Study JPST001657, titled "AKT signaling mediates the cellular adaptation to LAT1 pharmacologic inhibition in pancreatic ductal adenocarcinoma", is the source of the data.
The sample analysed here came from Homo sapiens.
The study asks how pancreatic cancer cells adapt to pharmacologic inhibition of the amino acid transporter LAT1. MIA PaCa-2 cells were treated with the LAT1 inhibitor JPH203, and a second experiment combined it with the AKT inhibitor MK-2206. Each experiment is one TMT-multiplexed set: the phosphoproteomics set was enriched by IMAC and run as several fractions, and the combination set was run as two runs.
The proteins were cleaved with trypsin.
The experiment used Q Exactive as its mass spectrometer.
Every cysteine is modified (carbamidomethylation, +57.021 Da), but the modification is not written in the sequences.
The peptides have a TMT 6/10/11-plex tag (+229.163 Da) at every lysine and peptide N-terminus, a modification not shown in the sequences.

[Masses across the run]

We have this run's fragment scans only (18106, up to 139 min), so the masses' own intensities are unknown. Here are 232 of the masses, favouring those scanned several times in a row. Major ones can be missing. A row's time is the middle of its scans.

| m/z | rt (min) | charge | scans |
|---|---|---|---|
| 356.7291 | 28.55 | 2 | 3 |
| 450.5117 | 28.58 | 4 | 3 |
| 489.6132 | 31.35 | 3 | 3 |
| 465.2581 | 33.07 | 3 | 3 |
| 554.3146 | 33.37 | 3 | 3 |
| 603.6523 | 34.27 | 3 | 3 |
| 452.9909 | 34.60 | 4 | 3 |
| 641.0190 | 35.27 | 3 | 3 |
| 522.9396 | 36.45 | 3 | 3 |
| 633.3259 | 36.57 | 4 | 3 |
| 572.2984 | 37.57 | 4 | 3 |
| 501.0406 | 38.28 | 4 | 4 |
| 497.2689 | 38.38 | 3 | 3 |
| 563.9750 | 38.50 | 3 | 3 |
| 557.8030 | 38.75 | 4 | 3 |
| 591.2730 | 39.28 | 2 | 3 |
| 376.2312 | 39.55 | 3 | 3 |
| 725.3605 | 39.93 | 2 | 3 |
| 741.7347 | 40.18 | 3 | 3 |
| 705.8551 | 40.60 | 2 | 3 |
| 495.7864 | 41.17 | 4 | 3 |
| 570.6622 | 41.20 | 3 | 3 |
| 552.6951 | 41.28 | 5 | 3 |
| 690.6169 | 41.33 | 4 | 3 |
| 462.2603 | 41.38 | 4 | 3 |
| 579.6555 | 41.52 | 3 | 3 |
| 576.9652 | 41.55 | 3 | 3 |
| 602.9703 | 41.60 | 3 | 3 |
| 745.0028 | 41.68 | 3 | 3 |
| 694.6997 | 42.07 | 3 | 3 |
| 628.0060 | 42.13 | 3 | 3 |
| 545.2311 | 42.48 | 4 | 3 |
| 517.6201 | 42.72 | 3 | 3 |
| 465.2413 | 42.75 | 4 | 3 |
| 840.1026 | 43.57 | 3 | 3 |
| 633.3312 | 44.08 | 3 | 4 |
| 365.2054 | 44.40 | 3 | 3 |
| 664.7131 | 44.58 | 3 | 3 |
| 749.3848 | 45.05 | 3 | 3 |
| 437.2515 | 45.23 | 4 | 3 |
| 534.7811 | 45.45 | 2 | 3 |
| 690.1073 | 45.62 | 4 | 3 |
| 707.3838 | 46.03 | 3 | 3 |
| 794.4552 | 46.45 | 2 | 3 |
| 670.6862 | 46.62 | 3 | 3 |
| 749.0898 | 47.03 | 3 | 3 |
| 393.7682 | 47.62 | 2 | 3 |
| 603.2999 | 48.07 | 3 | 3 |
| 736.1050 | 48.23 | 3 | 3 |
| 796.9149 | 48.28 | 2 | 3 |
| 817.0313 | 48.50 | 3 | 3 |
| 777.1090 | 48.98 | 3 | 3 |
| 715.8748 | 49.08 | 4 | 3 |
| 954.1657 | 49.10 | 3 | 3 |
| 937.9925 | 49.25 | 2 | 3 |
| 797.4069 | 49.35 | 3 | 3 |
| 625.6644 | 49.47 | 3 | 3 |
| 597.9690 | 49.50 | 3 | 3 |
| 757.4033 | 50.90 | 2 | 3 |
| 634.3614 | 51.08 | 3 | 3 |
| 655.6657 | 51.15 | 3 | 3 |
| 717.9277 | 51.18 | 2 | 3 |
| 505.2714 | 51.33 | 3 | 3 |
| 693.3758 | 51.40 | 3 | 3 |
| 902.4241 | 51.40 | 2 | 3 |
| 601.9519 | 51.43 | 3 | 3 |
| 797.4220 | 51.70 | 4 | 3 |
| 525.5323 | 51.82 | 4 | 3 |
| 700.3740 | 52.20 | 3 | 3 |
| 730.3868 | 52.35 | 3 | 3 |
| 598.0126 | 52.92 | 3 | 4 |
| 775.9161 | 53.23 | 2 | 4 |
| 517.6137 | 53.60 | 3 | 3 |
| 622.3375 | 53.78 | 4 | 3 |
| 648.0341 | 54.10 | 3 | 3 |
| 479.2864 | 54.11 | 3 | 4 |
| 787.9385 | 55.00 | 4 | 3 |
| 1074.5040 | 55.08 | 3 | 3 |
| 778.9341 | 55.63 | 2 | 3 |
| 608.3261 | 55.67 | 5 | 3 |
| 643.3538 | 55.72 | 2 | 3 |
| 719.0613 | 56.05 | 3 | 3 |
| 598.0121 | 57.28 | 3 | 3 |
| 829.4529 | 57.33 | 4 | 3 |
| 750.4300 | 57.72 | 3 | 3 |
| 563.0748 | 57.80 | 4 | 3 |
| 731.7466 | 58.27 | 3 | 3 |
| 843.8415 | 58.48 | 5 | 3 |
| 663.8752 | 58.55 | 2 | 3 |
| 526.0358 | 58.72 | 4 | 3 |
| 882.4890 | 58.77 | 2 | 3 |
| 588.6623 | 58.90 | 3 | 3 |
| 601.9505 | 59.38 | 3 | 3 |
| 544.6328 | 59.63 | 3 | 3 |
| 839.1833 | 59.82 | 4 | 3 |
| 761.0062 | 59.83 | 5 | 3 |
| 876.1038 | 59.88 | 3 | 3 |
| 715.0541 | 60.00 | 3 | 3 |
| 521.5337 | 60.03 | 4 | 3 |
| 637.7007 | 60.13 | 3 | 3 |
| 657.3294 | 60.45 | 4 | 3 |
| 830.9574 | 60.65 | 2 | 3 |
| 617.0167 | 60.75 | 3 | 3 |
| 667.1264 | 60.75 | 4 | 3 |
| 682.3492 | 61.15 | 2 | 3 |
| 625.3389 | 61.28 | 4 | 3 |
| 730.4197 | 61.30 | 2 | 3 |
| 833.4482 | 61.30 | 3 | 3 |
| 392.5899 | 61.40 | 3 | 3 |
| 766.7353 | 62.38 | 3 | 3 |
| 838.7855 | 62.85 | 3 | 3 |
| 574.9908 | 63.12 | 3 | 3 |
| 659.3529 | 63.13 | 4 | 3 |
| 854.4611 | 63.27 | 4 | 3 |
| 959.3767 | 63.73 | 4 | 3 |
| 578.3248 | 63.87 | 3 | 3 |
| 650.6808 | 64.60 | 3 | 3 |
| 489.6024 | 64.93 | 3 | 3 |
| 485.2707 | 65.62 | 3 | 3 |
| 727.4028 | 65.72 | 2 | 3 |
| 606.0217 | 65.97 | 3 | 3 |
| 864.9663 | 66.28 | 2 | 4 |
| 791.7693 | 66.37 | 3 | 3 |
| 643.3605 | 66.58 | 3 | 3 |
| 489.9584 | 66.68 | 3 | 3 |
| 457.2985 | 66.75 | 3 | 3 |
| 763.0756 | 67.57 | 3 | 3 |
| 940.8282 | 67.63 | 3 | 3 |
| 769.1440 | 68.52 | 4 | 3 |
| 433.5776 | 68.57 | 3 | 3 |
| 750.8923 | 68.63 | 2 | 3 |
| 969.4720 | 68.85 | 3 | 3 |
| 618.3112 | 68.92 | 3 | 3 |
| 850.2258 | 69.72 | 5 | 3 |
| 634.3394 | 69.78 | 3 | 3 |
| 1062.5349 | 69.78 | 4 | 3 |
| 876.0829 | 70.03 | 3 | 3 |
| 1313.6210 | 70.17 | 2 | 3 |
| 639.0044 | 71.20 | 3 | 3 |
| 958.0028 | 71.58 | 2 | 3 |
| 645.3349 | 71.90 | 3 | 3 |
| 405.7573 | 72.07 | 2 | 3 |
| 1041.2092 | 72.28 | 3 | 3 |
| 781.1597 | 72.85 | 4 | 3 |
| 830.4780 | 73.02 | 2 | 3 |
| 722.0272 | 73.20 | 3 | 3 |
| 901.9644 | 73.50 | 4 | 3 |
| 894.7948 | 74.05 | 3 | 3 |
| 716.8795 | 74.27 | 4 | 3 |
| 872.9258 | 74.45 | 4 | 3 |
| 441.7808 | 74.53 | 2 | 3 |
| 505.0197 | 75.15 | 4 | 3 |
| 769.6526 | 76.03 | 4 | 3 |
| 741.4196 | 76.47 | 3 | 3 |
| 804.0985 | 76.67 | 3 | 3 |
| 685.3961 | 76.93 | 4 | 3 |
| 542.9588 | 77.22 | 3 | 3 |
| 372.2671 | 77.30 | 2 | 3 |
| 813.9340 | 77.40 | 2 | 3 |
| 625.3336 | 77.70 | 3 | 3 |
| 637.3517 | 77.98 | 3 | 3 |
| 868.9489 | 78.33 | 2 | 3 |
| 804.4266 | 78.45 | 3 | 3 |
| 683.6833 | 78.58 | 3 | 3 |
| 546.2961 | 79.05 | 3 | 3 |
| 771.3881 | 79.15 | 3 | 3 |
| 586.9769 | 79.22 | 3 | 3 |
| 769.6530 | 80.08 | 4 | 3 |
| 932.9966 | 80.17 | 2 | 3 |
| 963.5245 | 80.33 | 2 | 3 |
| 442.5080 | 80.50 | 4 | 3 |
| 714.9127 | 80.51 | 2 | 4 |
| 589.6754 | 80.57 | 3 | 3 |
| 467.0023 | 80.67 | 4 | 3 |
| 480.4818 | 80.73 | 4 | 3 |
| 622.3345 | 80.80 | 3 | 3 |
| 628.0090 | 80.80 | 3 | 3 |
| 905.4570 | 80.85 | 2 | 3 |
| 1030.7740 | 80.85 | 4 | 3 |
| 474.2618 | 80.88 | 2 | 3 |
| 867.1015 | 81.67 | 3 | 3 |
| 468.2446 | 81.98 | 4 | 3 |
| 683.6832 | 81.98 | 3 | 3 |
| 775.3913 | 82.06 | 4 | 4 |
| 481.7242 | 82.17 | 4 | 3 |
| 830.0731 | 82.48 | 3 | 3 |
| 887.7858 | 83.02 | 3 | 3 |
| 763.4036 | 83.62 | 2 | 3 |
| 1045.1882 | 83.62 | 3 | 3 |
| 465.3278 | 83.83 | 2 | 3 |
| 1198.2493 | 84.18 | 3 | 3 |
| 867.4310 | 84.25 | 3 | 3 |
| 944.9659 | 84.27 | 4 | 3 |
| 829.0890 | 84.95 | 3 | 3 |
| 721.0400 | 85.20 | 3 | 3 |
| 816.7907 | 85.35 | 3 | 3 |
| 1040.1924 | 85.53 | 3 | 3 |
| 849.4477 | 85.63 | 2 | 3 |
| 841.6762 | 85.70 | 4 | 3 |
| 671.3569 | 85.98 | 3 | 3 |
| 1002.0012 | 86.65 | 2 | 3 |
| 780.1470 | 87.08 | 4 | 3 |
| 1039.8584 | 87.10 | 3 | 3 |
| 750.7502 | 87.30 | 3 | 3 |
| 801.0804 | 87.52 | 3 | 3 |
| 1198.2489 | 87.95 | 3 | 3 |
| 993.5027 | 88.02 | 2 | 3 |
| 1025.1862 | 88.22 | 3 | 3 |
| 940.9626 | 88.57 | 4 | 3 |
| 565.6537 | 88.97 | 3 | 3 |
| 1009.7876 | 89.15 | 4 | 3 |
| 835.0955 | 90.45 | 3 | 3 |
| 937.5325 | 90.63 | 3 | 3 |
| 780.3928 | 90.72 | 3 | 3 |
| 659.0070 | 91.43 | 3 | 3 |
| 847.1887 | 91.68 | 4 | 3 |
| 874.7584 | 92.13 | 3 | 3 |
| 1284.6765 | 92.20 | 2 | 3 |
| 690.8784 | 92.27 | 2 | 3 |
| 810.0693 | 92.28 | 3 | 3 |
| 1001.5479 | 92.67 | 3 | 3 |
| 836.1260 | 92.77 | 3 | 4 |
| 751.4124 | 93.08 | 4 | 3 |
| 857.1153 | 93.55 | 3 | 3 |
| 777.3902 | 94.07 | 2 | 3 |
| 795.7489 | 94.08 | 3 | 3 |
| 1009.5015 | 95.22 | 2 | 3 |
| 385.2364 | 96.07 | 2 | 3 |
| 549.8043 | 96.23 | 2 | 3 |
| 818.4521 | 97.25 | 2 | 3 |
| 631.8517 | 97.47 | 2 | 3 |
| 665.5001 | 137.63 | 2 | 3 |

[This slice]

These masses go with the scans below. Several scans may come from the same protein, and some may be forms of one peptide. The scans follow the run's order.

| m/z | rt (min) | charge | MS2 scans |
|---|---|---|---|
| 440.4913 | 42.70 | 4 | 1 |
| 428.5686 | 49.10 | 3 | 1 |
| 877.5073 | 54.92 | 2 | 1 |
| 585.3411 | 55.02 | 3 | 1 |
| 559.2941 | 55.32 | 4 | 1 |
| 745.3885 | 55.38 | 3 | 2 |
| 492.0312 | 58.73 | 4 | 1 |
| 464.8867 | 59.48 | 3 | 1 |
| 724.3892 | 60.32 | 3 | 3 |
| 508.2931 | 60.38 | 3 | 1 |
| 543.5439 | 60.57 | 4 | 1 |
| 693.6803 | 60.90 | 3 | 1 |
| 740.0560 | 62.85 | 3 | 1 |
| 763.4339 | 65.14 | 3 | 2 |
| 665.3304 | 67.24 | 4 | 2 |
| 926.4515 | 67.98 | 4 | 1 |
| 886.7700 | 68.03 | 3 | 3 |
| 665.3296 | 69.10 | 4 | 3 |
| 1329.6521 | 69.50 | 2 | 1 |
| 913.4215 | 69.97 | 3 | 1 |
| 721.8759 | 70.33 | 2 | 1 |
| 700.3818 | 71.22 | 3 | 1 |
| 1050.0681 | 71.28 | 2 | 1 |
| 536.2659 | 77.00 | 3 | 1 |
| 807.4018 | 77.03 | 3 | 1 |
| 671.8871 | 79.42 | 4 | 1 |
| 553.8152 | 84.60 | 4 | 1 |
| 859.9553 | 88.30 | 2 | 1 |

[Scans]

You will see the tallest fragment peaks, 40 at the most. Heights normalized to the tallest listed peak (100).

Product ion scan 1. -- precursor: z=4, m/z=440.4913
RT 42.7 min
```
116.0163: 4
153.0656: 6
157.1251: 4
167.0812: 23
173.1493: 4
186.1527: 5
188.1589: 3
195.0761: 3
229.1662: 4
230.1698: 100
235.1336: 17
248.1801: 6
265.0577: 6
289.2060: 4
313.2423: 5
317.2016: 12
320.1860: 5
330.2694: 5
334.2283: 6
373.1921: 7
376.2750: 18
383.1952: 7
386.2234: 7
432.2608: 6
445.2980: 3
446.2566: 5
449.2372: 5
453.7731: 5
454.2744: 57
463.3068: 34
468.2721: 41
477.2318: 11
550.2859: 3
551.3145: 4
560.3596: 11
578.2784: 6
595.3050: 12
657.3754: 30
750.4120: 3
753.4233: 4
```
First choice: SCTKPS[+79.9663]PSK
How sure: very strong
Source protein: Anillin (ANLN, Q9NQW6)
Peak identities: 230.17 is whole tag, 468.27 is b_4^2, 463.31 is y_2, 376.28 is y_1, 317.20 is b_1, 477.23 is b_2, 560.36 is y_3, 578.28 is b_3, 449.24 is a_2, 551.31 is b_6-H3PO4^2, 289.21 is a_1, 550.29 is a_3, 445.30 is y_2-H2O

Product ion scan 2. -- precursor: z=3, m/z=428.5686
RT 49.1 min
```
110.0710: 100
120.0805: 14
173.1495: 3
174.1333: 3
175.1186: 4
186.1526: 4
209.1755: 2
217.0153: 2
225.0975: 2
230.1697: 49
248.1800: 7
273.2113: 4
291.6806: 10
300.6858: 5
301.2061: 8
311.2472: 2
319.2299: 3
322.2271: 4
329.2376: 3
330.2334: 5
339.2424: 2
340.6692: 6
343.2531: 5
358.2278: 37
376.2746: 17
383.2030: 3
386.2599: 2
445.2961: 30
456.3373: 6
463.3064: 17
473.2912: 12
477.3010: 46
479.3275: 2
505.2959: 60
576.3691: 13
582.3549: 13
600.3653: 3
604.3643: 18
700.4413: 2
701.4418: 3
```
First choice: AGFVHS[+79.9663]K
How sure: very strong
Source protein: DNA excision repair protein ERCC-6-like (ERCC6L, Q2NKX8)
Peak identities: 110.07 is Imm-H, 505.30 is b_3, 230.17 is whole tag, 477.30 is a_3, 358.23 is b_2, 445.30 is y_2-H3PO4, 604.36 is b_4, 376.27 is y_1, 120.08 is Imm-F, 576.37 is a_4, 582.35 is y_3-H3PO4, 291.68 is y_3-H3PO4^2, 301.21 is b_1, 340.67 is y_3^2, 330.23 is a_2, 273.21 is a_1

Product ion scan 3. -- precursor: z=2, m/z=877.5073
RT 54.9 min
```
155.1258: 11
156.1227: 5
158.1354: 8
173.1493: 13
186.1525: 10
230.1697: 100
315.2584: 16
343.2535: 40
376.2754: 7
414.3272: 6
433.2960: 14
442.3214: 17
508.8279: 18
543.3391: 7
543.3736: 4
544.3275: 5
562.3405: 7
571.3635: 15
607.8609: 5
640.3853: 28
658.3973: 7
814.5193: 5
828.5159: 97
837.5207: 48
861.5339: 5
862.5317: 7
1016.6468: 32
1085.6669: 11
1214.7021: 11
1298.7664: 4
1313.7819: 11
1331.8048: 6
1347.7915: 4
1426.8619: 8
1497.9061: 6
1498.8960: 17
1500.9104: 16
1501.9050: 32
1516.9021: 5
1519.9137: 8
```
First choice: LVES[+79.9663]PKEGK
How sure: very strong
Source protein: Cyclin-L2 (CCNL2, Q96S94)
Peak identities: 230.17 is whole tag, 828.52 is p-H3PO4^2, 343.25 is b_1, 1016.65 is y_5, 640.39 is b_4-H3PO4, 508.83 is y_5^2, 442.32 is b_2, 315.26 is a_1, 571.36 is b_3, 433.30 is y_2, 1214.70 is y_7-H3PO4, 1313.78 is y_8-H3PO4, 1085.67 is y_6-H3PO4, 376.28 is y_1, 562.34 is y_3, 543.34 is y_6-H3PO4^2, 414.33 is a_2, 544.33 is y_3-H2O, 607.86 is y_7-H3PO4^2, 543.37 is a_3

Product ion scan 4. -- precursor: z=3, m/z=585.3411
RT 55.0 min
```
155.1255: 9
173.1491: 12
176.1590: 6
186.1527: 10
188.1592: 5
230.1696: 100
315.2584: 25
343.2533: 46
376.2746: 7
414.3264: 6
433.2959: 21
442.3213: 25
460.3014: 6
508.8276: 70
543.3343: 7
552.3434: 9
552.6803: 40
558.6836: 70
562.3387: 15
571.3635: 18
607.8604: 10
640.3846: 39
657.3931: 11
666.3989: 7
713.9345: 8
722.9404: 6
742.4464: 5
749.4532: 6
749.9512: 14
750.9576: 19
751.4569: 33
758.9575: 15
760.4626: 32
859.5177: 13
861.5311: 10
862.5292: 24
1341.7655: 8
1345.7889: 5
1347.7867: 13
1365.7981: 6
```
The same neutral mass as scan 3, in a different charge state and at about the same time. Recurring here: that scan's b_1, b_2, b_3, y_1, y_2, y_3 and y_5^2.
First choice: LVES[+79.9663]PKEGK
How sure: very strong
Source protein: Cyclin-L2 (CCNL2, Q96S94)
Peak identities: 230.17 is whole tag, 508.83 is y_5^2, 343.25 is b_1, 552.68 is p-H3PO4^3, 640.38 is b_4-H3PO4, 442.32 is b_2, 315.26 is a_1, 433.30 is y_2, 571.36 is b_3, 562.34 is y_3, 657.39 is y_8-H3PO4^2, 607.86 is y_7-H3PO4^2, 543.33 is y_6-H3PO4^2, 376.27 is y_1, 460.30 is y_4^2, 414.33 is a_2

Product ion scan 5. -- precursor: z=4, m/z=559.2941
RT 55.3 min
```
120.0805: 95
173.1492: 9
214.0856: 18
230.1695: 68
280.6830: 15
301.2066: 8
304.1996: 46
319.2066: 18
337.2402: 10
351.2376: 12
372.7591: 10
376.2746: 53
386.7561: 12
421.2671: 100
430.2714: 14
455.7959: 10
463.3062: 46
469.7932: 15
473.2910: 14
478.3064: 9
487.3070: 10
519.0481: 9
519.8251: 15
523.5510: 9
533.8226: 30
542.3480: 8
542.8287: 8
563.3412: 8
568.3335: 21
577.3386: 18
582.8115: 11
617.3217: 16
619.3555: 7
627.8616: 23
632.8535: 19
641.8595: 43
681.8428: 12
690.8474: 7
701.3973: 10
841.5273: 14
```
First choice: NKAS[+79.9663]PQSEFM[+15.9949]PSK
How sure: very strong
Source protein: Anillin (ANLN, Q9NQW6)
Peak identities: 421.27 is b_4-H3PO4^2, 120.08 is Imm-F, 230.17 is whole tag, 376.27 is y_1, 463.31 is y_2, 641.86 is b_8-H3PO4^2, 533.82 is b_6-H3PO4^2, 577.34 is b_7-H3PO4^2, 617.32 is b_7-H2O^2, 280.68 is y_3^2, 469.79 is b_5-H3PO4^2, 841.53 is b_4-H3PO4, 351.24 is b_2^2, 386.76 is b_3^2, 681.84 is b_8-H2O^2, 582.81 is b_6^2, 542.35 is y_3-H2O, 690.85 is b_8^2

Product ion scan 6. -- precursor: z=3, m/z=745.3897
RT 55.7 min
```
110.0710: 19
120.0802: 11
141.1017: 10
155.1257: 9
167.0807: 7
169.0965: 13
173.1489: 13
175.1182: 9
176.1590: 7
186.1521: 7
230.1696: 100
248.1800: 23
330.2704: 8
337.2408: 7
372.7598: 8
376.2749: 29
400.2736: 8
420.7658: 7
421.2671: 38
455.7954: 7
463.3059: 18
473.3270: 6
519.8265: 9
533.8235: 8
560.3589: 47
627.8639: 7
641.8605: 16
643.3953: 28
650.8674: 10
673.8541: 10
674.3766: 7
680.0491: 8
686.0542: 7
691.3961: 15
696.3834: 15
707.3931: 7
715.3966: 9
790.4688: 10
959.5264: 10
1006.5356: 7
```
First choice: NKAS[+79.9663]PQSEFM[+15.9949]PSK
How sure: very strong
Source protein: Anillin (ANLN, Q9NQW6)
Peak identities: 230.17 is whole tag, 560.36 is y_3, 421.27 is b_4-H3PO4^2, 376.27 is y_1, 643.40 is y_4-CH4SO, 463.31 is y_2, 641.86 is b_8-H3PO4^2, 120.08 is Imm-F, 790.47 is y_5-CH4SO, 715.40 is b_9-H3PO4^2, 533.82 is b_6-H3PO4^2, 707.39 is y_4, 1006.54 is y_7-CH4SO

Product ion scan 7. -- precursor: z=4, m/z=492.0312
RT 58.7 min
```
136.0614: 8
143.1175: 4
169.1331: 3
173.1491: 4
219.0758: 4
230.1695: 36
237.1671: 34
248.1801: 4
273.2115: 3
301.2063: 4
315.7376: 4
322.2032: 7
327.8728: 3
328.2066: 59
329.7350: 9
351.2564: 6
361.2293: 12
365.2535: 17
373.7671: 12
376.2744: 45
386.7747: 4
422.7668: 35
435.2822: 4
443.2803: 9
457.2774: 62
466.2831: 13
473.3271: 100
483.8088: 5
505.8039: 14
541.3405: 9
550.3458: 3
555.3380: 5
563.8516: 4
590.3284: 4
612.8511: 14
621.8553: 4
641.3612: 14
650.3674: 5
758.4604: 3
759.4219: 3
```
First choice: AKADS[+79.9663]PVN[+0.9840]GLPK
How sure: strong
Source protein: Cyclin-L2 (CCNL2, Q96S94)
Peak identities: 473.33 is y_2, 457.28 is b_5-H3PO4^2, 376.27 is y_1, 230.17 is whole tag, 422.77 is b_4^2, 237.17 is y_2^2, 365.25 is b_3^2, 505.80 is b_6-H3PO4^2, 612.85 is b_8-H3PO4^2, 641.36 is b_9-H3PO4^2, 329.74 is b_2^2, 555.34 is b_7-H3PO4^2, 301.21 is b_1, 273.21 is a_1, 758.46 is y_5

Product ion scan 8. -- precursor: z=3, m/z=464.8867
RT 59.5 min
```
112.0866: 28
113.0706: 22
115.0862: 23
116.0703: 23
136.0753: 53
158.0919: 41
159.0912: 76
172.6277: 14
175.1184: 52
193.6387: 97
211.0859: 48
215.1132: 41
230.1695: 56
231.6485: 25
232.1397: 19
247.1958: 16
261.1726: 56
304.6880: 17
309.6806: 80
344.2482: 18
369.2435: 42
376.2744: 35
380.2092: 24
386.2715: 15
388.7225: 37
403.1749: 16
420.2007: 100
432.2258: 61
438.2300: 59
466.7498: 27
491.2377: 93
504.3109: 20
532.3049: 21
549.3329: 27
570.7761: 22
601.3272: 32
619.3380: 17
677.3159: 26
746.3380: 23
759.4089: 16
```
First choice: RYS[+79.9663]WAGMGR
How sure: very strong
Source protein: Aspartate beta-hydroxylase domain-containing protein 1 (ASPHD1, Q5U4P2)
Peak identities: 420.20 is y_4, 193.64 is b_1^2, 491.24 is y_5, 309.68 is b_3-H3PO4^2, 159.09 is Imm-W, 432.23 is p-H3PO4^3, 230.17 is whole tag, 136.08 is Imm-Y, 175.12 is y_1, 215.11 is y_2-NH3, 158.09 is y_1-NH3, 112.09 is Imm-R-NH3, 549.33 is b_2, 466.75 is b_6-H3PO4^2, 677.32 is y_6, 746.34 is y_7-H3PO4, 532.30 is b_2-NH3, 232.14 is y_2, 403.17 is y_4-NH3, 386.27 is b_1

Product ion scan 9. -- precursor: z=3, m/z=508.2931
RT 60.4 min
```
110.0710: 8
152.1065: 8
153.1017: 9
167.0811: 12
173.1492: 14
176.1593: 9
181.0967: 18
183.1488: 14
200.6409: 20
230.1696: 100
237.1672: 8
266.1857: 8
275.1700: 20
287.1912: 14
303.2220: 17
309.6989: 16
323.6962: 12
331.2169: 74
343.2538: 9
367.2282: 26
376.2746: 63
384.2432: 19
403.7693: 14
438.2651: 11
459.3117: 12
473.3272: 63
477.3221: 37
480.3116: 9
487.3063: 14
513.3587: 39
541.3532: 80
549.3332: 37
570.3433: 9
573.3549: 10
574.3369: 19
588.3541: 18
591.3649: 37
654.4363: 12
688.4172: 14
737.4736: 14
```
First choice: TPIIT[+79.9663]PNTK
How sure: very strong
Source protein: Anillin (ANLN, Q9NQW6)
Peak identities: 230.17 is whole tag, 541.35 is b_3, 331.22 is b_1, 376.27 is y_1, 513.36 is a_3, 591.36 is y_3, 477.32 is y_2, 574.34 is y_3-NH3, 303.22 is a_1, 737.47 is b_5-H3PO4, 688.42 is y_4, 459.31 is y_2-H2O, 654.44 is b_4, 573.35 is y_3-H2O

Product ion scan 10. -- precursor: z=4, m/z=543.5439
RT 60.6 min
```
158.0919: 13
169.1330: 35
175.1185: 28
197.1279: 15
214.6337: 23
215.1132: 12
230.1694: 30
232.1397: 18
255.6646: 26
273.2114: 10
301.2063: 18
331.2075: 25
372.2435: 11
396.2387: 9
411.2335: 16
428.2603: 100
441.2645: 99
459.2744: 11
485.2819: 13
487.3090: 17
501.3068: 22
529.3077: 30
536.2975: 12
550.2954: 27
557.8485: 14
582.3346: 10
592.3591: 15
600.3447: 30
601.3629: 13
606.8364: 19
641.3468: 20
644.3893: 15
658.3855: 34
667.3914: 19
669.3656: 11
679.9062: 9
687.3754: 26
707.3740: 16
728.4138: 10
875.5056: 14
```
First choice: AAS[+79.9663]PPRPLLSNASATPVGR
How sure: very strong
Source protein: Anillin (ANLN, Q9NQW6)
Peak identities: 428.26 is y_4, 441.26 is b_3-H3PO4, 169.13 is int PV-CO, 658.39 is b_11-H3PO4^2, 600.34 is y_6, 529.31 is y_5, 230.17 is whole tag, 175.12 is y_1, 550.30 is b_8^2, 687.38 is y_7, 331.21 is y_3, 214.63 is y_4^2, 501.31 is b_8-H3PO4^2, 641.35 is b_10-H2O^2, 606.84 is b_9^2, 232.14 is y_2, 301.21 is b_1, 707.37 is b_11^2, 411.23 is y_4-NH3, 197.13 is int PV, 557.85 is b_9-H3PO4^2, 158.09 is y_1-NH3, 601.36 is b_10-H3PO4^2, 215.11 is y_2-NH3, 372.24 is b_2, 669.37 is y_7-H2O, 273.21 is a_1, 582.33 is y_6-H2O, 396.24 is b_6-H3PO4^2

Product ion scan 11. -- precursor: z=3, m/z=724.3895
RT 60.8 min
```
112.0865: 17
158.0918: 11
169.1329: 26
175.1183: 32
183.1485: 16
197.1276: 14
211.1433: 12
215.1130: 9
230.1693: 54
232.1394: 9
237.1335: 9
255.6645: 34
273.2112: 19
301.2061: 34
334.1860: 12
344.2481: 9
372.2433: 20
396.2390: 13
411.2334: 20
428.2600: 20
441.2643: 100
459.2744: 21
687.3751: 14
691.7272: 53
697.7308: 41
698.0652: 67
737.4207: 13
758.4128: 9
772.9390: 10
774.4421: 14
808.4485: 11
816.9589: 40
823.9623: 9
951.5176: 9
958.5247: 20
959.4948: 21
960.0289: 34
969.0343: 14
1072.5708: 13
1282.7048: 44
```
The same neutral mass as scan 10, in a different charge state and at about the same time. Recurring here: that scan's b_1, b_2, y_1, y_2, y_4 and y_7.
First choice: AAS[+79.9663]PPRPLLSNASATPVGR
How sure: very strong
Source protein: Anillin (ANLN, Q9NQW6)
Peak identities: 441.26 is b_3-H3PO4, 230.17 is whole tag, 691.73 is p-H3PO4^3, 1282.70 is y_13, 816.96 is y_16^2, 301.21 is b_1, 175.12 is y_1, 169.13 is int PV-CO, 959.49 is y_10, 428.26 is y_4, 372.24 is b_2, 411.23 is y_4-NH3, 273.21 is a_1, 112.09 is Imm-R-NH3, 183.15 is int PL-CO, 687.38 is y_7, 197.13 is int PV, 1072.57 is y_11, 396.24 is b_6-H3PO4^2, 737.42 is b_13-H3PO4^2, 211.14 is int PL, 158.09 is y_1-NH3, 808.45 is y_16-NH3^2, 772.94 is b_14-H3PO4^2, 232.14 is y_2, 344.25 is a_2, 758.41 is y_8, 215.11 is y_2-NH3

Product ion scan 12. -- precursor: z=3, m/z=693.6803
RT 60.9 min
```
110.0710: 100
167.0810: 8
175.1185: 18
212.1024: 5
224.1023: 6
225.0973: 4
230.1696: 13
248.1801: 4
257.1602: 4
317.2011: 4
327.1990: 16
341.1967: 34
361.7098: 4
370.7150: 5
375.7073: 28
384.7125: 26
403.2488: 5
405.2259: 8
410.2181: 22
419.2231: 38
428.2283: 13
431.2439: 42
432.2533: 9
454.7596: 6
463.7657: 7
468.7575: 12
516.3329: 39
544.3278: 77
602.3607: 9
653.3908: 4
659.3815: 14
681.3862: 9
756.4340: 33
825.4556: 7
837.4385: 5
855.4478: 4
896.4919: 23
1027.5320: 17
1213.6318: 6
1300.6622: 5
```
First choice: SNIHSSVMAS[+79.9663]PGGLSAVR
How sure: very strong
Source protein: Anillin (ANLN, Q9NQW6)
Peak identities: 110.07 is Imm-H, 544.33 is b_3, 431.24 is b_2, 516.33 is a_3, 419.22 is b_6-H2O^2, 341.20 is b_4^2, 756.43 is y_8, 375.71 is b_5-H2O^2, 384.71 is b_5^2, 896.49 is y_10-H3PO4, 175.12 is y_1, 1027.53 is y_11-H3PO4, 659.38 is y_7, 230.17 is whole tag, 428.23 is b_6^2, 468.76 is b_7-H2O^2, 602.36 is y_6, 432.25 is y_4, 681.39 is b_4, 825.46 is y_9-H3PO4, 1213.63 is y_13-H3PO4, 403.25 is a_2, 1300.66 is y_14-H3PO4, 837.44 is b_6-H2O, 212.10 is int PGG, 317.20 is b_1, 257.16 is y_2-NH3, 653.39 is a_4, 225.10 is int HS, 855.45 is b_6

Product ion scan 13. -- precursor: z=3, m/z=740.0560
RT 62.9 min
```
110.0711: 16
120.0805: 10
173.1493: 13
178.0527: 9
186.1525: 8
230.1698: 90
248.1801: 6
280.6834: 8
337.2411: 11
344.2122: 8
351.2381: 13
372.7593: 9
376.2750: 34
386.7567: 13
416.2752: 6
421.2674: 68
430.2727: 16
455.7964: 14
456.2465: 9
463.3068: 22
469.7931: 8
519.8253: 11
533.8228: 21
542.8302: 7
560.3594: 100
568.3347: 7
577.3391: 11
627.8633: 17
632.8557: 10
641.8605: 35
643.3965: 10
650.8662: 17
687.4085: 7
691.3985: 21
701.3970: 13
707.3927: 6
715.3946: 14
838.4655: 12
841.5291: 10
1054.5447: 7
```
Compared with scan 6, the neutral mass is about 16.00 Da lighter. Shared peaks include scan 6's y_1, y_2 and y_3. Moved by the same mass: scan 6's y_4 to 691.40.
First choice: NKAS[+79.9663]PQSEFMPSK
How sure: very strong
Source protein: Anillin (ANLN, Q9NQW6)
Peak identities: 560.36 is y_3, 230.17 is whole tag, 421.27 is b_4-H3PO4^2, 641.86 is b_8-H3PO4^2, 376.28 is y_1, 463.31 is y_2, 533.82 is b_6-H3PO4^2, 691.40 is y_4, 715.39 is b_9-H3PO4^2, 386.76 is b_3^2, 351.24 is b_2^2, 838.47 is y_5, 577.34 is b_7-H3PO4^2, 841.53 is b_4-H3PO4, 120.08 is Imm-F, 469.79 is b_5-H3PO4^2, 344.21 is b_1, 280.68 is y_3^2, 1054.54 is y_7, 707.39 is p-H3PO4^3

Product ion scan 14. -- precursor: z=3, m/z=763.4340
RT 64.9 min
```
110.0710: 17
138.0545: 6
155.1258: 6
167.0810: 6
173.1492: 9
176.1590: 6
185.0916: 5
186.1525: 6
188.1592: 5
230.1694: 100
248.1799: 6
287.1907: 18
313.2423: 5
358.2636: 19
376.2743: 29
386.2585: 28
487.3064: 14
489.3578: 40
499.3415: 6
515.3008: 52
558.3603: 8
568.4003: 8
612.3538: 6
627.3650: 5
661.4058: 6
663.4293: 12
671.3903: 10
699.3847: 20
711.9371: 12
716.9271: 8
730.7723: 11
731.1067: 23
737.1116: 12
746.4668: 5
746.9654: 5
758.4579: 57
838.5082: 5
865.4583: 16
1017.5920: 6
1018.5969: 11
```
First choice: GVEPSPS[+79.9663]PIKPGDIK
How sure: very strong
Source protein: Ubiquitin recognition factor in ER-associated degradation protein 1 (UFD1, Q92890)
Peak identities: 230.17 is whole tag, 758.46 is y_5, 515.30 is b_3, 489.36 is y_2, 376.27 is y_1, 386.26 is b_2, 731.11 is p-H3PO4^3 iso1, 699.38 is b_5, 358.26 is a_2, 287.19 is b_1, 865.46 is b_7-H3PO4, 487.31 is a_3, 663.43 is y_8^2, 730.77 is p-H3PO4^3, 671.39 is a_5, 568.40 is int PIK, 558.36 is y_6^2, 716.93 is b_10-H3PO4^2, 661.41 is y_4, 612.35 is b_4, 167.08 is int PS-H2O, 746.97 is y_10-H3PO4^2 iso1, 838.51 is y_12-H3PO4^2, 627.37 is int KPGD, 746.47 is y_10-H3PO4^2, 185.09 is int PS

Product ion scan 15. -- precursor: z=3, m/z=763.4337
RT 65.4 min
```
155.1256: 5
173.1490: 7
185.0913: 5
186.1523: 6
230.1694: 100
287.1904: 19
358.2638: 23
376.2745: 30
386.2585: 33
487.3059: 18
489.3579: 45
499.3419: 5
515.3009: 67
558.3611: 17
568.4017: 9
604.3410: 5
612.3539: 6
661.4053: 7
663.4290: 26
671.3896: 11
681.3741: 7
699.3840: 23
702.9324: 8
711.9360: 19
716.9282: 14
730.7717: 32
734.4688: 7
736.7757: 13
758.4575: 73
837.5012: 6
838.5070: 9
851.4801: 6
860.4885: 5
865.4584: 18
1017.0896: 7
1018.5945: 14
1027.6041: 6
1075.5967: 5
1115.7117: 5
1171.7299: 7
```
Same precursor as scan 14. The peaks in common include that scan's b_4, b_5, y_1, y_2, y_4, y_5, y_6^2 and y_8^2.
First choice: GVEPSPS[+79.9663]PIKPGDIK
How sure: very strong
Source protein: Ubiquitin recognition factor in ER-associated degradation protein 1 (UFD1, Q92890)
Peak identities: 230.17 is whole tag, 758.46 is y_5, 515.30 is b_3, 489.36 is y_2, 386.26 is b_2, 730.77 is p-H3PO4^3, 376.27 is y_1, 663.43 is y_8^2, 699.38 is b_5, 358.26 is a_2, 287.19 is b_1, 865.46 is b_7-H3PO4, 487.31 is a_3, 558.36 is y_6^2, 716.93 is b_10-H3PO4^2, 671.39 is a_5, 838.51 is y_12-H3PO4^2, 568.40 is int PIK, 661.41 is y_4, 681.37 is b_5-H2O, 837.50 is int PIKPGD, 612.35 is b_4, 851.48 is b_13-H3PO4^2, 1115.71 is y_6, 185.09 is int PS, 1075.60 is b_9-H3PO4

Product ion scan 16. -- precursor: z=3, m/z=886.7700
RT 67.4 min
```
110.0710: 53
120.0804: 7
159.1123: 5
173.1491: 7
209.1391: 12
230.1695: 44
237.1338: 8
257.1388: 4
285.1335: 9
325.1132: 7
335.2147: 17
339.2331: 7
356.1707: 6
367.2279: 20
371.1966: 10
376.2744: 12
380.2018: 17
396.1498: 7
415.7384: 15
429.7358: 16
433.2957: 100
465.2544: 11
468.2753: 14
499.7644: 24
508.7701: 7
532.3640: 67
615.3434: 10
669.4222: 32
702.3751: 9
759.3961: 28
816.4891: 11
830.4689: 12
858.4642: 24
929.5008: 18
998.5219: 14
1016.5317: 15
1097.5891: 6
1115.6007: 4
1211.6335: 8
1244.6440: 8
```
First choice: HTFSGVASVES[+79.9663]SSGEAFHVGK
How sure: weak
Not ruled out: HTFSGVASVESS[+79.9663]SGEAFHVGK (very weak); HTFSGVASVESSS[+79.9663]GEAFHVGK (very weak)
These differ only in where the modification sits.
Source protein: Alpha-2-HS-glycoprotein (AHSG, P12763, Bos taurus), a common contaminant
Peak identities, taking the likeliest candidate: 433.30 is y_2, 532.36 is y_3, 110.07 is Imm-H, 230.17 is whole tag, 669.42 is y_4, 759.40 is b_5, 499.76 is b_8-H2O^2, 858.46 is b_6, 367.23 is b_1, 929.50 is b_7, 380.20 is b_5^2, 335.21 is y_4^2, 429.74 is b_6^2, 1016.53 is b_8, 998.52 is b_8-H2O, 468.28 is b_2, 376.27 is y_1, 209.14 is int HV-CO, 830.47 is a_6, 465.25 is b_7^2, 816.49 is y_5, 371.20 is b_5-H2O^2, 615.34 is b_3, 285.13 is int FH, 702.38 is b_4, 237.13 is int HV, 1244.64 is b_10, 339.23 is a_1, 120.08 is Imm-F, 508.77 is b_8^2, 356.17 is int AFH, 1097.59 is b_9-H2O, 1115.60 is b_9, 257.14 is int FH-CO

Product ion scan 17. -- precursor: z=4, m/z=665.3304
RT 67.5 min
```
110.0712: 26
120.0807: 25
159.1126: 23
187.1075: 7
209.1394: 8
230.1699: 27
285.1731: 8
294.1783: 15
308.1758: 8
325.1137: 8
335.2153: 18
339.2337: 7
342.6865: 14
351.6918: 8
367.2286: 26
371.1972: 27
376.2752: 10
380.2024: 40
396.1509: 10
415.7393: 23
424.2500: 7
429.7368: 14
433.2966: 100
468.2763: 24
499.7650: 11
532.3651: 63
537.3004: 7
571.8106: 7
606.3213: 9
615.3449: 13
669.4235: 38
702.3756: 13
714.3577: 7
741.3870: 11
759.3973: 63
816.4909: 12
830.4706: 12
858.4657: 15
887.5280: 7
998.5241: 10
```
First choice: HTFSGVAS[+79.9663]VESSSGEAFHVGK
How sure: weak
Not ruled out: HTFSGVASVESSS[+79.9663]GEAFHVGK (very weak); HTFSGVASVES[+79.9663]SSGEAFHVGK (very weak)
These differ only in where the modification sits.
Source protein: Alpha-2-HS-glycoprotein (AHSG, P12763, Bos taurus), a common contaminant
Peak identities, taking the likeliest candidate: 433.30 is y_2, 532.37 is y_3, 759.40 is b_5, 380.20 is b_5^2, 669.42 is y_4, 230.17 is whole tag, 371.20 is b_5-H2O^2, 110.07 is Imm-H, 367.23 is b_1, 120.08 is Imm-F, 468.28 is b_2, 335.22 is y_4^2, 858.47 is b_6, 342.69 is b_4-H2O^2, 429.74 is b_6^2, 702.38 is b_4, 615.34 is b_3, 816.49 is y_5, 830.47 is a_6, 741.39 is b_5-H2O, 499.77 is b_8-H3PO4^2, 376.28 is y_1, 998.52 is b_8-H3PO4, 351.69 is b_4^2, 308.18 is b_3^2, 537.30 is y_8^2, 887.53 is y_6, 571.81 is y_9-H2O^2, 339.23 is a_1

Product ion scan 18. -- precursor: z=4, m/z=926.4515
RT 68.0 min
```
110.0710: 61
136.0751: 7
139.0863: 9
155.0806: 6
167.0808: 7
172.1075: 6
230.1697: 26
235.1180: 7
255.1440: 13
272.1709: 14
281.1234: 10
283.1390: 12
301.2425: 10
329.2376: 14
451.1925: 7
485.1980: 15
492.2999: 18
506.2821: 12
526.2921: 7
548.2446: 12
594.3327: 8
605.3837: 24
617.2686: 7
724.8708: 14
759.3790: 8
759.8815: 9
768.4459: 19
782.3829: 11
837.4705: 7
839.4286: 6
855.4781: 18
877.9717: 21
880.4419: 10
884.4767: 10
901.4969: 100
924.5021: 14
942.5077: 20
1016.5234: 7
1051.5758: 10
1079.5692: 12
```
First choice: VYLYSSHPGQSDLTVPNS[+79.9663]PPTHDPGLQPHPR
How sure: moderate
Not ruled out: VYLYSSHPGQSDLT[+79.9663]VPNSPPTHDPGLQPHPR (very weak)
These differ only in where the modification sits.
Source protein: Protein moonraker (KIAA0753, Q2KHM9)
Peak identities, taking the likeliest candidate: 901.50 is y_8, 110.07 is Imm-H, 230.17 is whole tag, 605.38 is b_3, 942.51 is b_6, 768.45 is b_4, 492.30 is b_2, 855.48 is b_5, 485.20 is int PGQSD, 272.17 is y_2, 924.50 is b_6-H2O, 724.87 is b_11^2, 329.24 is b_1, 255.14 is y_2-NH3, 548.24 is int PPTHD, 506.28 is y_4, 283.14 is int PGQ, 1079.57 is b_7, 782.38 is b_12^2, 880.44 is b_14-H2O^2, 884.48 is y_8-NH3, 301.24 is a_1, 1051.58 is a_7, 759.88 is y_14-H3PO4^2 iso1, 759.38 is y_14-H3PO4^2, 136.08 is Imm-Y, 235.12 is int HP, 451.19 is int PTHD, 1016.52 is y_9, 837.47 is b_5-H2O, 155.08 is int PG

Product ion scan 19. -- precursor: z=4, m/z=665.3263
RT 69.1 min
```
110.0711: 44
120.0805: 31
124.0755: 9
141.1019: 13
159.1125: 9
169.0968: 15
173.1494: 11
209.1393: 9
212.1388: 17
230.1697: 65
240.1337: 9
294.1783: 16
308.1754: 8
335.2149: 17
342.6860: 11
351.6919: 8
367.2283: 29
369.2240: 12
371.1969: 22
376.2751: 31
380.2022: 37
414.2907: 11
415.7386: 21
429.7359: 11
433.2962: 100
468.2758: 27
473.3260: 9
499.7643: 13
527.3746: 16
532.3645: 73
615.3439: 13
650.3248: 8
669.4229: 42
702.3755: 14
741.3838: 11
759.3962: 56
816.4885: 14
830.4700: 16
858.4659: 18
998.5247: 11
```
First choice: HTFSGVAS[+79.9663]VESSSGEAFHVGK
How sure: moderate
Source protein: Alpha-2-HS-glycoprotein (AHSG, P12763, Bos taurus), a common contaminant, if the peptide is right
Peak identities: 433.30 is y_2, 532.36 is y_3, 230.17 is whole tag, 759.40 is b_5, 110.07 is Imm-H, 669.42 is y_4, 380.20 is b_5^2, 120.08 is Imm-F, 376.28 is y_1, 367.23 is b_1, 468.28 is b_2, 371.20 is b_5-H2O^2, 858.47 is b_6, 335.21 is y_4^2, 830.47 is a_6, 816.49 is y_5, 702.38 is b_4, 499.76 is b_8-H3PO4^2, 615.34 is b_3, 429.74 is b_6^2, 741.38 is b_5-H2O, 998.52 is b_8-H3PO4, 342.69 is b_4-H2O^2, 308.18 is b_3^2, 351.69 is b_4^2

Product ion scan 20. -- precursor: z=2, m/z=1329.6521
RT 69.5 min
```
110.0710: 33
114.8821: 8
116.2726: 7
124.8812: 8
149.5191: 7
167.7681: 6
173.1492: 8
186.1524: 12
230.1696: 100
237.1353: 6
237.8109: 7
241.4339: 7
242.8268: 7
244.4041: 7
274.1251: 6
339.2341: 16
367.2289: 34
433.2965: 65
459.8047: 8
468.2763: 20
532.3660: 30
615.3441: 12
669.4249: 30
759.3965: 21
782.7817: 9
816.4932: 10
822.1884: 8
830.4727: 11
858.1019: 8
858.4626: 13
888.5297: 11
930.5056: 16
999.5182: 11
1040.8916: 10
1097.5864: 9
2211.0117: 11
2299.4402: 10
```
First choice: HTFSGVASVES[+79.9663]SSGEAFHVGK
How sure: very weak
Not ruled out: HTFSGVASVESSS[+79.9663]GEAFHVGK (very weak); HTFSGVAS[+79.9663]VESSSGEAFHVGK (very weak); HTFSGVASVESS[+79.9663]SGEAFHVGK (very weak)
These differ only in where the modification sits.
Source protein: Alpha-2-HS-glycoprotein (AHSG, P12763, Bos taurus), a common contaminant
Peak identities, taking the likeliest candidate: 230.17 is whole tag, 433.30 is y_2, 367.23 is b_1, 110.07 is Imm-H, 669.42 is y_4, 532.37 is y_3, 759.40 is b_5, 468.28 is b_2, 339.23 is a_1, 858.46 is b_6, 615.34 is b_3, 830.47 is a_6, 816.49 is y_5, 1097.59 is b_9-H2O, 237.14 is int HV

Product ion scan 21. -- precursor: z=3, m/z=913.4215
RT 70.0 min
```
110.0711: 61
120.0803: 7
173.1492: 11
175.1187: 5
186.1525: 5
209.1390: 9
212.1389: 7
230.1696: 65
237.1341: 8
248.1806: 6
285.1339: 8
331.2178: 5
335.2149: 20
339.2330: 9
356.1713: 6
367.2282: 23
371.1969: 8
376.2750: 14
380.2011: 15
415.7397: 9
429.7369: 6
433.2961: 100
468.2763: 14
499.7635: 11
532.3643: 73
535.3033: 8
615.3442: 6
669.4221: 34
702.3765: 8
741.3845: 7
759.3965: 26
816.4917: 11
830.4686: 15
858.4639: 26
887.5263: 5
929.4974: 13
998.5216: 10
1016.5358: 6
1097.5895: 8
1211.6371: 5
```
First choice: HTFSGVASVES[+79.9663]S[+79.9663]SGEAFHVGK
How sure: very weak
Not ruled out: HTFSGVASVES[+79.9663]SS[+79.9663]GEAFHVGK (very weak); HTFSGVASVESS[+79.9663]S[+79.9663]GEAFHVGK (very weak); HTFSGVAS[+79.9663]VES[+79.9663]SSGEAFHVGK (very weak)
These differ only in where the modification sits.
Source protein: Alpha-2-HS-glycoprotein (AHSG, P12763, Bos taurus), a common contaminant, if the peptide is right
Peak identities, taking the likeliest candidate: 433.30 is y_2, 532.36 is y_3, 230.17 is whole tag, 110.07 is Imm-H, 669.42 is y_4, 858.46 is b_6, 759.40 is b_5, 367.23 is b_1, 335.21 is y_4^2, 830.47 is a_6, 380.20 is b_5^2, 376.28 is y_1, 468.28 is b_2, 929.50 is b_7, 816.49 is y_5, 499.76 is b_8-H2O^2, 998.52 is b_8-H2O, 209.14 is int HV-CO, 339.23 is a_1, 371.20 is b_5-H2O^2, 237.13 is int HV, 702.38 is b_4, 285.13 is int FH, 1097.59 is b_9-H2O, 120.08 is Imm-F, 741.38 is b_5-H2O, 615.34 is b_3, 1016.54 is b_8, 429.74 is b_6^2, 356.17 is int AFH, 887.53 is y_6

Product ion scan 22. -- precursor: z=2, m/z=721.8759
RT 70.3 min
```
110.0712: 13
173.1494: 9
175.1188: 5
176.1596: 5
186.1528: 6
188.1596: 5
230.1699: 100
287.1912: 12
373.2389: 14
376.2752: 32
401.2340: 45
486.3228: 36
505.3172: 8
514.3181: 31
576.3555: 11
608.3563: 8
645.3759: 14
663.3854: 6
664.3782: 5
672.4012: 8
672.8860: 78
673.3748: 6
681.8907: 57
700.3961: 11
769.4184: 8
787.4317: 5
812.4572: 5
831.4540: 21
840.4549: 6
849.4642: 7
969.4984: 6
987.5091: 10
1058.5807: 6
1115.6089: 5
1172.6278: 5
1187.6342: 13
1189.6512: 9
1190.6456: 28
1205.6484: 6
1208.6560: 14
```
First choice: GNIWS[+79.9663]AEK
How sure: very strong
Source protein: Anillin (ANLN, Q9NQW6)
Peak identities: 230.17 is whole tag, 672.89 is p-H3PO4^2, 401.23 is b_2, 486.32 is a_3, 376.28 is y_1, 514.32 is b_3, 831.45 is y_5-H3PO4, 373.24 is a_2, 645.38 is y_4-H3PO4, 287.19 is b_1, 700.40 is b_4, 576.36 is y_3, 505.32 is y_2, 769.42 is b_5-H3PO4, 672.40 is a_4, 969.50 is b_7-H3PO4, 840.45 is b_6-H3PO4, 1058.58 is y_7-H3PO4

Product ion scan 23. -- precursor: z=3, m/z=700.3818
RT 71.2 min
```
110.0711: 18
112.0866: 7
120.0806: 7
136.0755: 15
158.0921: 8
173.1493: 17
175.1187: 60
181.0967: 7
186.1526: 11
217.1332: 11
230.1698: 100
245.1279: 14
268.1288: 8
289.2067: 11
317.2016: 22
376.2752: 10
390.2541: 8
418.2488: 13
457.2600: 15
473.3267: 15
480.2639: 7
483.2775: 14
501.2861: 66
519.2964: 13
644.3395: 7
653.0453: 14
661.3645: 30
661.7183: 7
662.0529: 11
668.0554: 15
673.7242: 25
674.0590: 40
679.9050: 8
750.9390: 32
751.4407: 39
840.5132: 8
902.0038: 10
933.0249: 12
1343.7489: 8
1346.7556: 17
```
First choice: STT[+79.9663]PGGTGIKPFLER
How sure: moderate
Not ruled out: STTPGGT[+79.9663]GIKPFLER (very weak)
These differ only in where the modification sits.
Source protein: Anillin (ANLN, Q9NQW6)
Peak identities, taking the likeliest candidate: 230.17 is whole tag, 501.29 is b_3-H3PO4, 175.12 is y_1, 751.44 is y_12^2 iso1, 750.94 is y_12^2, 661.36 is y_5, 317.20 is b_1, 418.25 is b_2, 289.21 is a_1, 390.25 is a_2, 158.09 is y_1-NH3, 112.09 is Imm-R-NH3, 644.34 is y_5-NH3, 120.08 is Imm-F

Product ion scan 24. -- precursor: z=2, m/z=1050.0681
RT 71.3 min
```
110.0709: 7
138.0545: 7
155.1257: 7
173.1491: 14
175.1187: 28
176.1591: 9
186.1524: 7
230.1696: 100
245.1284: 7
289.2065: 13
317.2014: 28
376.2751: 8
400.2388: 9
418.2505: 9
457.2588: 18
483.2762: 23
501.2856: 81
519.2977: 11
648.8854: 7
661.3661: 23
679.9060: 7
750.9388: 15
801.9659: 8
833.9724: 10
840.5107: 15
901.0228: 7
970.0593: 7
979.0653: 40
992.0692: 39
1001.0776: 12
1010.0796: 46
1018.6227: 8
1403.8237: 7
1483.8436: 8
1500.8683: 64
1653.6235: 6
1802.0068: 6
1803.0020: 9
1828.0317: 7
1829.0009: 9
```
First choice: STT[+79.9663]PGGTGIKPFLER
How sure: very strong
Source protein: Anillin (ANLN, Q9NQW6)
Peak identities: 230.17 is whole tag, 501.29 is b_3-H3PO4, 1500.87 is y_12, 175.12 is y_1, 317.20 is b_1, 661.37 is y_5, 750.94 is y_12^2, 289.21 is a_1, 1001.08 is p-H3PO4^2, 418.25 is b_2, 400.24 is b_2-H2O, 1018.62 is y_6, 1483.84 is y_12-NH3, 1403.82 is y_11, 245.13 is int PF

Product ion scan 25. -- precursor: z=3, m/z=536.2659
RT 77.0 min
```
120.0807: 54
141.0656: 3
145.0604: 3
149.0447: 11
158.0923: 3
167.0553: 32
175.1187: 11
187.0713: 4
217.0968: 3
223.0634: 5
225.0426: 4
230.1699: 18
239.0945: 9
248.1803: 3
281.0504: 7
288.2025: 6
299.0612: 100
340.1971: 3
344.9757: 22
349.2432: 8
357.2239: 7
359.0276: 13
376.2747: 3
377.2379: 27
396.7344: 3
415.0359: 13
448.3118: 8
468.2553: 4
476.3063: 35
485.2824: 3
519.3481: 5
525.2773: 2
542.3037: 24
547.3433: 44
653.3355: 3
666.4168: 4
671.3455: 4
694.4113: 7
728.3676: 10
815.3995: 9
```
First choice: FVAFSGEGQS[+79.9663]LR
How sure: very strong
Source protein: Ubiquitin recognition factor in ER-associated degradation protein 1 (UFD1, Q92890)
Peak identities: 120.08 is Imm-F, 547.34 is b_3, 476.31 is b_2, 377.24 is b_1, 542.30 is y_5-H3PO4, 230.17 is whole tag, 175.12 is y_1, 728.37 is y_7-H3PO4, 815.40 is y_8-H3PO4, 349.24 is a_1, 448.31 is a_2, 357.22 is y_3-H3PO4, 694.41 is b_4, 288.20 is y_2, 519.35 is a_3, 666.42 is a_4, 671.35 is y_6-H3PO4, 187.07 is int GE, 485.28 is y_4-H3PO4, 158.09 is y_1-NH3, 145.06 is int SG

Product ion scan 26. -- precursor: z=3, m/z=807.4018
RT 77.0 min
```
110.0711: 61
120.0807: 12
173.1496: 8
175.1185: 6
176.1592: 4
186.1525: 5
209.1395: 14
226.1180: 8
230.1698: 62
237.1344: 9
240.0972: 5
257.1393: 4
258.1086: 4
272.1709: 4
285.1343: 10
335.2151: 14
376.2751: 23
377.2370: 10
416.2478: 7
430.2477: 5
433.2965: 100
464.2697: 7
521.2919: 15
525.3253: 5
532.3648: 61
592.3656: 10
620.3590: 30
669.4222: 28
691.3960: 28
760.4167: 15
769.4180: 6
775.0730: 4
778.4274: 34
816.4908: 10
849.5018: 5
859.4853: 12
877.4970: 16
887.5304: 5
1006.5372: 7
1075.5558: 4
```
First choice: FSGVASVES[+79.9663]SSGEAFHVGK
How sure: weak
Not ruled out: FSGVASVESSS[+79.9663]GEAFHVGK (very weak); FSGVASVESS[+79.9663]SGEAFHVGK (very weak)
These differ only in where the modification sits.
Source protein: Alpha-2-HS-glycoprotein (AHSG, P12763, Bos taurus), a common contaminant
Peak identities, taking the likeliest candidate: 433.30 is y_2, 230.17 is whole tag, 110.07 is Imm-H, 532.36 is y_3, 778.43 is b_6, 620.36 is b_4, 669.42 is y_4, 691.40 is b_5, 376.28 is y_1, 877.50 is b_7, 760.42 is b_6-H2O, 521.29 is b_3, 335.22 is y_4^2, 209.14 is int HV-CO, 859.49 is b_7-H2O, 120.08 is Imm-F, 816.49 is y_5, 592.37 is a_4, 377.24 is b_1, 285.13 is int FH, 237.13 is int HV, 1006.54 is b_8, 464.27 is b_2, 887.53 is y_6, 240.10 is int GEA-H2O, 849.50 is a_7, 257.14 is int FH-CO, 258.11 is int GEA, 1075.56 is b_9-H3PO4

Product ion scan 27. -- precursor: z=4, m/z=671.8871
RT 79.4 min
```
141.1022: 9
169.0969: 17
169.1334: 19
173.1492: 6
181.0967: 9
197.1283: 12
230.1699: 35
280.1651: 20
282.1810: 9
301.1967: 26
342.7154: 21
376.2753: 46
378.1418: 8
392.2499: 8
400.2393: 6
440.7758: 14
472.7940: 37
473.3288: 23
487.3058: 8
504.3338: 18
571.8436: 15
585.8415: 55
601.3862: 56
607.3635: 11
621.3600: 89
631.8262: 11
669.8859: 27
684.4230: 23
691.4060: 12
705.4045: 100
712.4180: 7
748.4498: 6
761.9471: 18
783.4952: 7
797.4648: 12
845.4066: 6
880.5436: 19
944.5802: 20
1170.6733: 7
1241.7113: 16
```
First choice: DKLEPEAPALALPVT[+79.9663]PQK
How sure: very strong
Source protein: RNA polymerase II-associated protein 1 (RPAP1, Q9BWH6)
Peak identities: 705.40 is b_9^2, 621.36 is b_7^2, 601.39 is y_3, 585.84 is b_6^2, 376.28 is y_1, 472.79 is b_4^2, 230.17 is whole tag, 669.89 is b_8^2, 301.20 is y_3^2, 684.42 is y_4-H3PO4, 342.72 is y_4-H3PO4^2, 944.58 is b_4, 169.13 is int PV-CO, 880.54 is y_6-H3PO4, 504.33 is y_2, 761.95 is b_10^2, 169.10 is int AP, 1241.71 is b_7, 440.78 is y_6-H3PO4^2, 197.13 is int PV, 797.46 is b_11^2, 282.18 is int PAL, 141.10 is int AP-CO, 378.14 is int PVT[+79.9663], 392.25 is y_5-H3PO4^2, 487.31 is y_2-NH3, 1170.67 is b_6, 783.50 is y_5-H3PO4

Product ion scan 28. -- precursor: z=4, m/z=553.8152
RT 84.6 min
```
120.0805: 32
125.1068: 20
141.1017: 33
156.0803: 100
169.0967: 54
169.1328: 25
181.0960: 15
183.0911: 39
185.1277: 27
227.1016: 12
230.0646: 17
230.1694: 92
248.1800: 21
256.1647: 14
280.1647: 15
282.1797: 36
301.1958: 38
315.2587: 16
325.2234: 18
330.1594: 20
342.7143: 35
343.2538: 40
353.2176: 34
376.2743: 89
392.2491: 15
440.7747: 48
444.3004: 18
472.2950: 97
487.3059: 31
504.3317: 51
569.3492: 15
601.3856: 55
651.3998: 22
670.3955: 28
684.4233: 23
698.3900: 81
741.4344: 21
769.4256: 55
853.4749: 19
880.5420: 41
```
Against scan 27, the neutral mass is about 472.29 Da lighter. Shared peaks include scan 27's y_1, y_2, y_3 and y_3^2. Moved by the same mass: that scan's b_4 to 472.30 (b_2 here), b_6 to 698.39 (b_4 here), b_7 to 769.43 (b_5 here).
First choice: LEPEAPALALPVT[+79.9663]PQK
How sure: very strong
Source protein: RNA polymerase II-associated protein 1 (RPAP1, Q9BWH6)
Peak identities: 472.30 is b_2, 230.17 is whole tag, 376.27 is y_1, 698.39 is b_4, 769.43 is b_5, 601.39 is y_3, 169.10 is int AP, 504.33 is y_2, 440.77 is y_6-H3PO4^2, 880.54 is y_6-H3PO4, 343.25 is b_1, 301.20 is y_3^2, 282.18 is int PAL, 342.71 is y_4-H3PO4^2, 353.22 is int APAL, 141.10 is int AP-CO, 487.31 is y_2-NH3, 670.40 is a_4, 185.13 is int AL, 684.42 is y_4-H3PO4, 741.43 is a_5, 444.30 is a_2, 315.26 is a_1, 392.25 is y_5-H3PO4^2, 569.35 is b_3, 256.16 is int ALA, 227.10 is int EP

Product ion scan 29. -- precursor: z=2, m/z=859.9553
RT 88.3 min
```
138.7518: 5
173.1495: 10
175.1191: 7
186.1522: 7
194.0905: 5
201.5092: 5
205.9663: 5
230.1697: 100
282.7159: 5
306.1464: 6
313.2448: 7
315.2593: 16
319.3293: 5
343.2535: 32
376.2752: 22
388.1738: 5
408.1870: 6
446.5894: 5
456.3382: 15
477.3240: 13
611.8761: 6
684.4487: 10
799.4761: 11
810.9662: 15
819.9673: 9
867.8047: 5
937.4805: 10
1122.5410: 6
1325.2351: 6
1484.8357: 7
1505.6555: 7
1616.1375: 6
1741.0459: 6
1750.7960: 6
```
First choice: LLLDDS[+79.9663]FETK
How sure: very strong
Source protein: Phosphatidylinositol 4-phosphate 3-kinase C2 domain-containing subunit alpha (PIK3C2A, O00443)
Peak identities: 230.17 is whole tag, 343.25 is b_1, 376.28 is y_1, 315.26 is a_1, 456.34 is b_2, 810.97 is p-H3PO4^2, 477.32 is y_2, 799.48 is b_5, 937.48 is y_6-H3PO4, 684.45 is b_4

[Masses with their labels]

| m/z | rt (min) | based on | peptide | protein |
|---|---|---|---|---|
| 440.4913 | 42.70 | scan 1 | SCTKPS[+79.9663]PSK | ANLN |
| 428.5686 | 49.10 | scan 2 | AGFVHS[+79.9663]K | ERCC6L |
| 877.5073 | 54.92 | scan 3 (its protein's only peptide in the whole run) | LVES[+79.9663]PKEGK | CCNL2 (rests on one peptide) |
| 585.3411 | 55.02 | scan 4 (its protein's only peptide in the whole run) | LVES[+79.9663]PKEGK | CCNL2 (rests on one peptide) |
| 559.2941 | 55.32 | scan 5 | NKAS[+79.9663]PQSEFM[+15.9949]PSK | ANLN |
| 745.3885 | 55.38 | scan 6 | NKAS[+79.9663]PQSEFM[+15.9949]PSK | ANLN |
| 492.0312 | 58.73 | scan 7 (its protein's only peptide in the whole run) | AKADS[+79.9663]PVN[+0.9840]GLPK | CCNL2 (rests on one peptide) |
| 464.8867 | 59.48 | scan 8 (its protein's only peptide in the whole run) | RYS[+79.9663]WAGMGR | ASPHD1 (rests on one peptide) |
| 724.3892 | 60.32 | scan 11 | AAS[+79.9663]PPRPLLSNASATPVGR | ANLN |
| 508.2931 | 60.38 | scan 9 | TPIIT[+79.9663]PNTK | ANLN |
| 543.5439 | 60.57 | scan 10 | AAS[+79.9663]PPRPLLSNASATPVGR | ANLN |
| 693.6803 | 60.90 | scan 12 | SNIHSSVMAS[+79.9663]PGGLSAVR | ANLN |
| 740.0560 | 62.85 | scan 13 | NKAS[+79.9663]PQSEFMPSK | ANLN |
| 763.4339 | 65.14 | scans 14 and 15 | GVEPSPS[+79.9663]PIKPGDIK | UFD1 |
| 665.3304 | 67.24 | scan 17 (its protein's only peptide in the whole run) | HTFSGVAS[+79.9663]VESSSGEAFHVGK (site uncertain) | AHSG of Bos taurus, a contaminant (rests on one peptide) |
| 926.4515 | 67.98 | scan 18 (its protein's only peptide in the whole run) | VYLYSSHPGQSDLTVPNS[+79.9663]PPTHDPGLQPHPR (site uncertain) | KIAA0753 (rests on one peptide) |
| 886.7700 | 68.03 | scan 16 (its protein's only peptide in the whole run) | HTFSGVASVES[+79.9663]SSGEAFHVGK (site uncertain) | AHSG of Bos taurus, a contaminant (rests on one peptide) |
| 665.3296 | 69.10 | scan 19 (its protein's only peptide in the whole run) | HTFSGVAS[+79.9663]VESSSGEAFHVGK (uncertain) | AHSG of Bos taurus, a contaminant, if the peptide is right (rests on one peptide) |
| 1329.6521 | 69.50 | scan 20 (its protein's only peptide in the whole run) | HTFSGVASVES[+79.9663]SSGEAFHVGK (site uncertain) | AHSG of Bos taurus, a contaminant (rests on one peptide) |
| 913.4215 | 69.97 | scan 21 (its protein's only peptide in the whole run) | HTFSGVASVES[+79.9663]S[+79.9663]SGEAFHVGK (only a guess) | AHSG of Bos taurus, a contaminant, if the peptide is right (rests on one peptide) |
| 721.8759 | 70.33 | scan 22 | GNIWS[+79.9663]AEK | ANLN |
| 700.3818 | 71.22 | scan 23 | STT[+79.9663]PGGTGIKPFLER (site uncertain) | ANLN |
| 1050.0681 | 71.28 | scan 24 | STT[+79.9663]PGGTGIKPFLER | ANLN |
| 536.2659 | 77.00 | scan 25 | FVAFSGEGQS[+79.9663]LR | UFD1 |
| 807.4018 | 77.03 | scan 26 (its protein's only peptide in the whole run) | FSGVASVES[+79.9663]SSGEAFHVGK (site uncertain) | AHSG of Bos taurus, a contaminant (rests on one peptide) |
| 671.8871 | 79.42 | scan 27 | DKLEPEAPALALPVT[+79.9663]PQK | RPAP1 |
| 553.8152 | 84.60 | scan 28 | LEPEAPALALPVT[+79.9663]PQK | RPAP1 |
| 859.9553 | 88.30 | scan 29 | LLLDDS[+79.9663]FETK | PIK3C2A |

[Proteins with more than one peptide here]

- Scans 1, 5, 6, 9, 10, 11, 12, 13, 22, 23 and 24: 7 peptides of Anillin (ANLN, Q9NQW6). These scans cover residues 60-68, 180-198, 362-376, 397-405, 445-452, 789-801 and 918-935 of its 1124 residues.
- Scans 3, 4 and 7: 2 peptides of Cyclin-L2 (CCNL2, Q96S94). These scans cover residues 335-343 and 365-376 of its 520 residues.
- Scans 14, 15 and 25: 2 peptides of Ubiquitin recognition factor in ER-associated degradation protein 1 (UFD1, Q92890). These scans cover residues 241-255 and 290-301 of its 307 residues.
- Scans 16, 17, 20 and 26: 2 peptides of Alpha-2-HS-glycoprotein (AHSG, P12763, Bos taurus), a common contaminant. These scans cover residues 313-333 of its 359 residues. Scans 19 and 21 may belong here too.
- Scans 27 and 28: 2 peptides of RNA polymerase II-associated protein 1 (RPAP1, Q9BWH6). These scans cover residues 307-324 of its 1393 residues.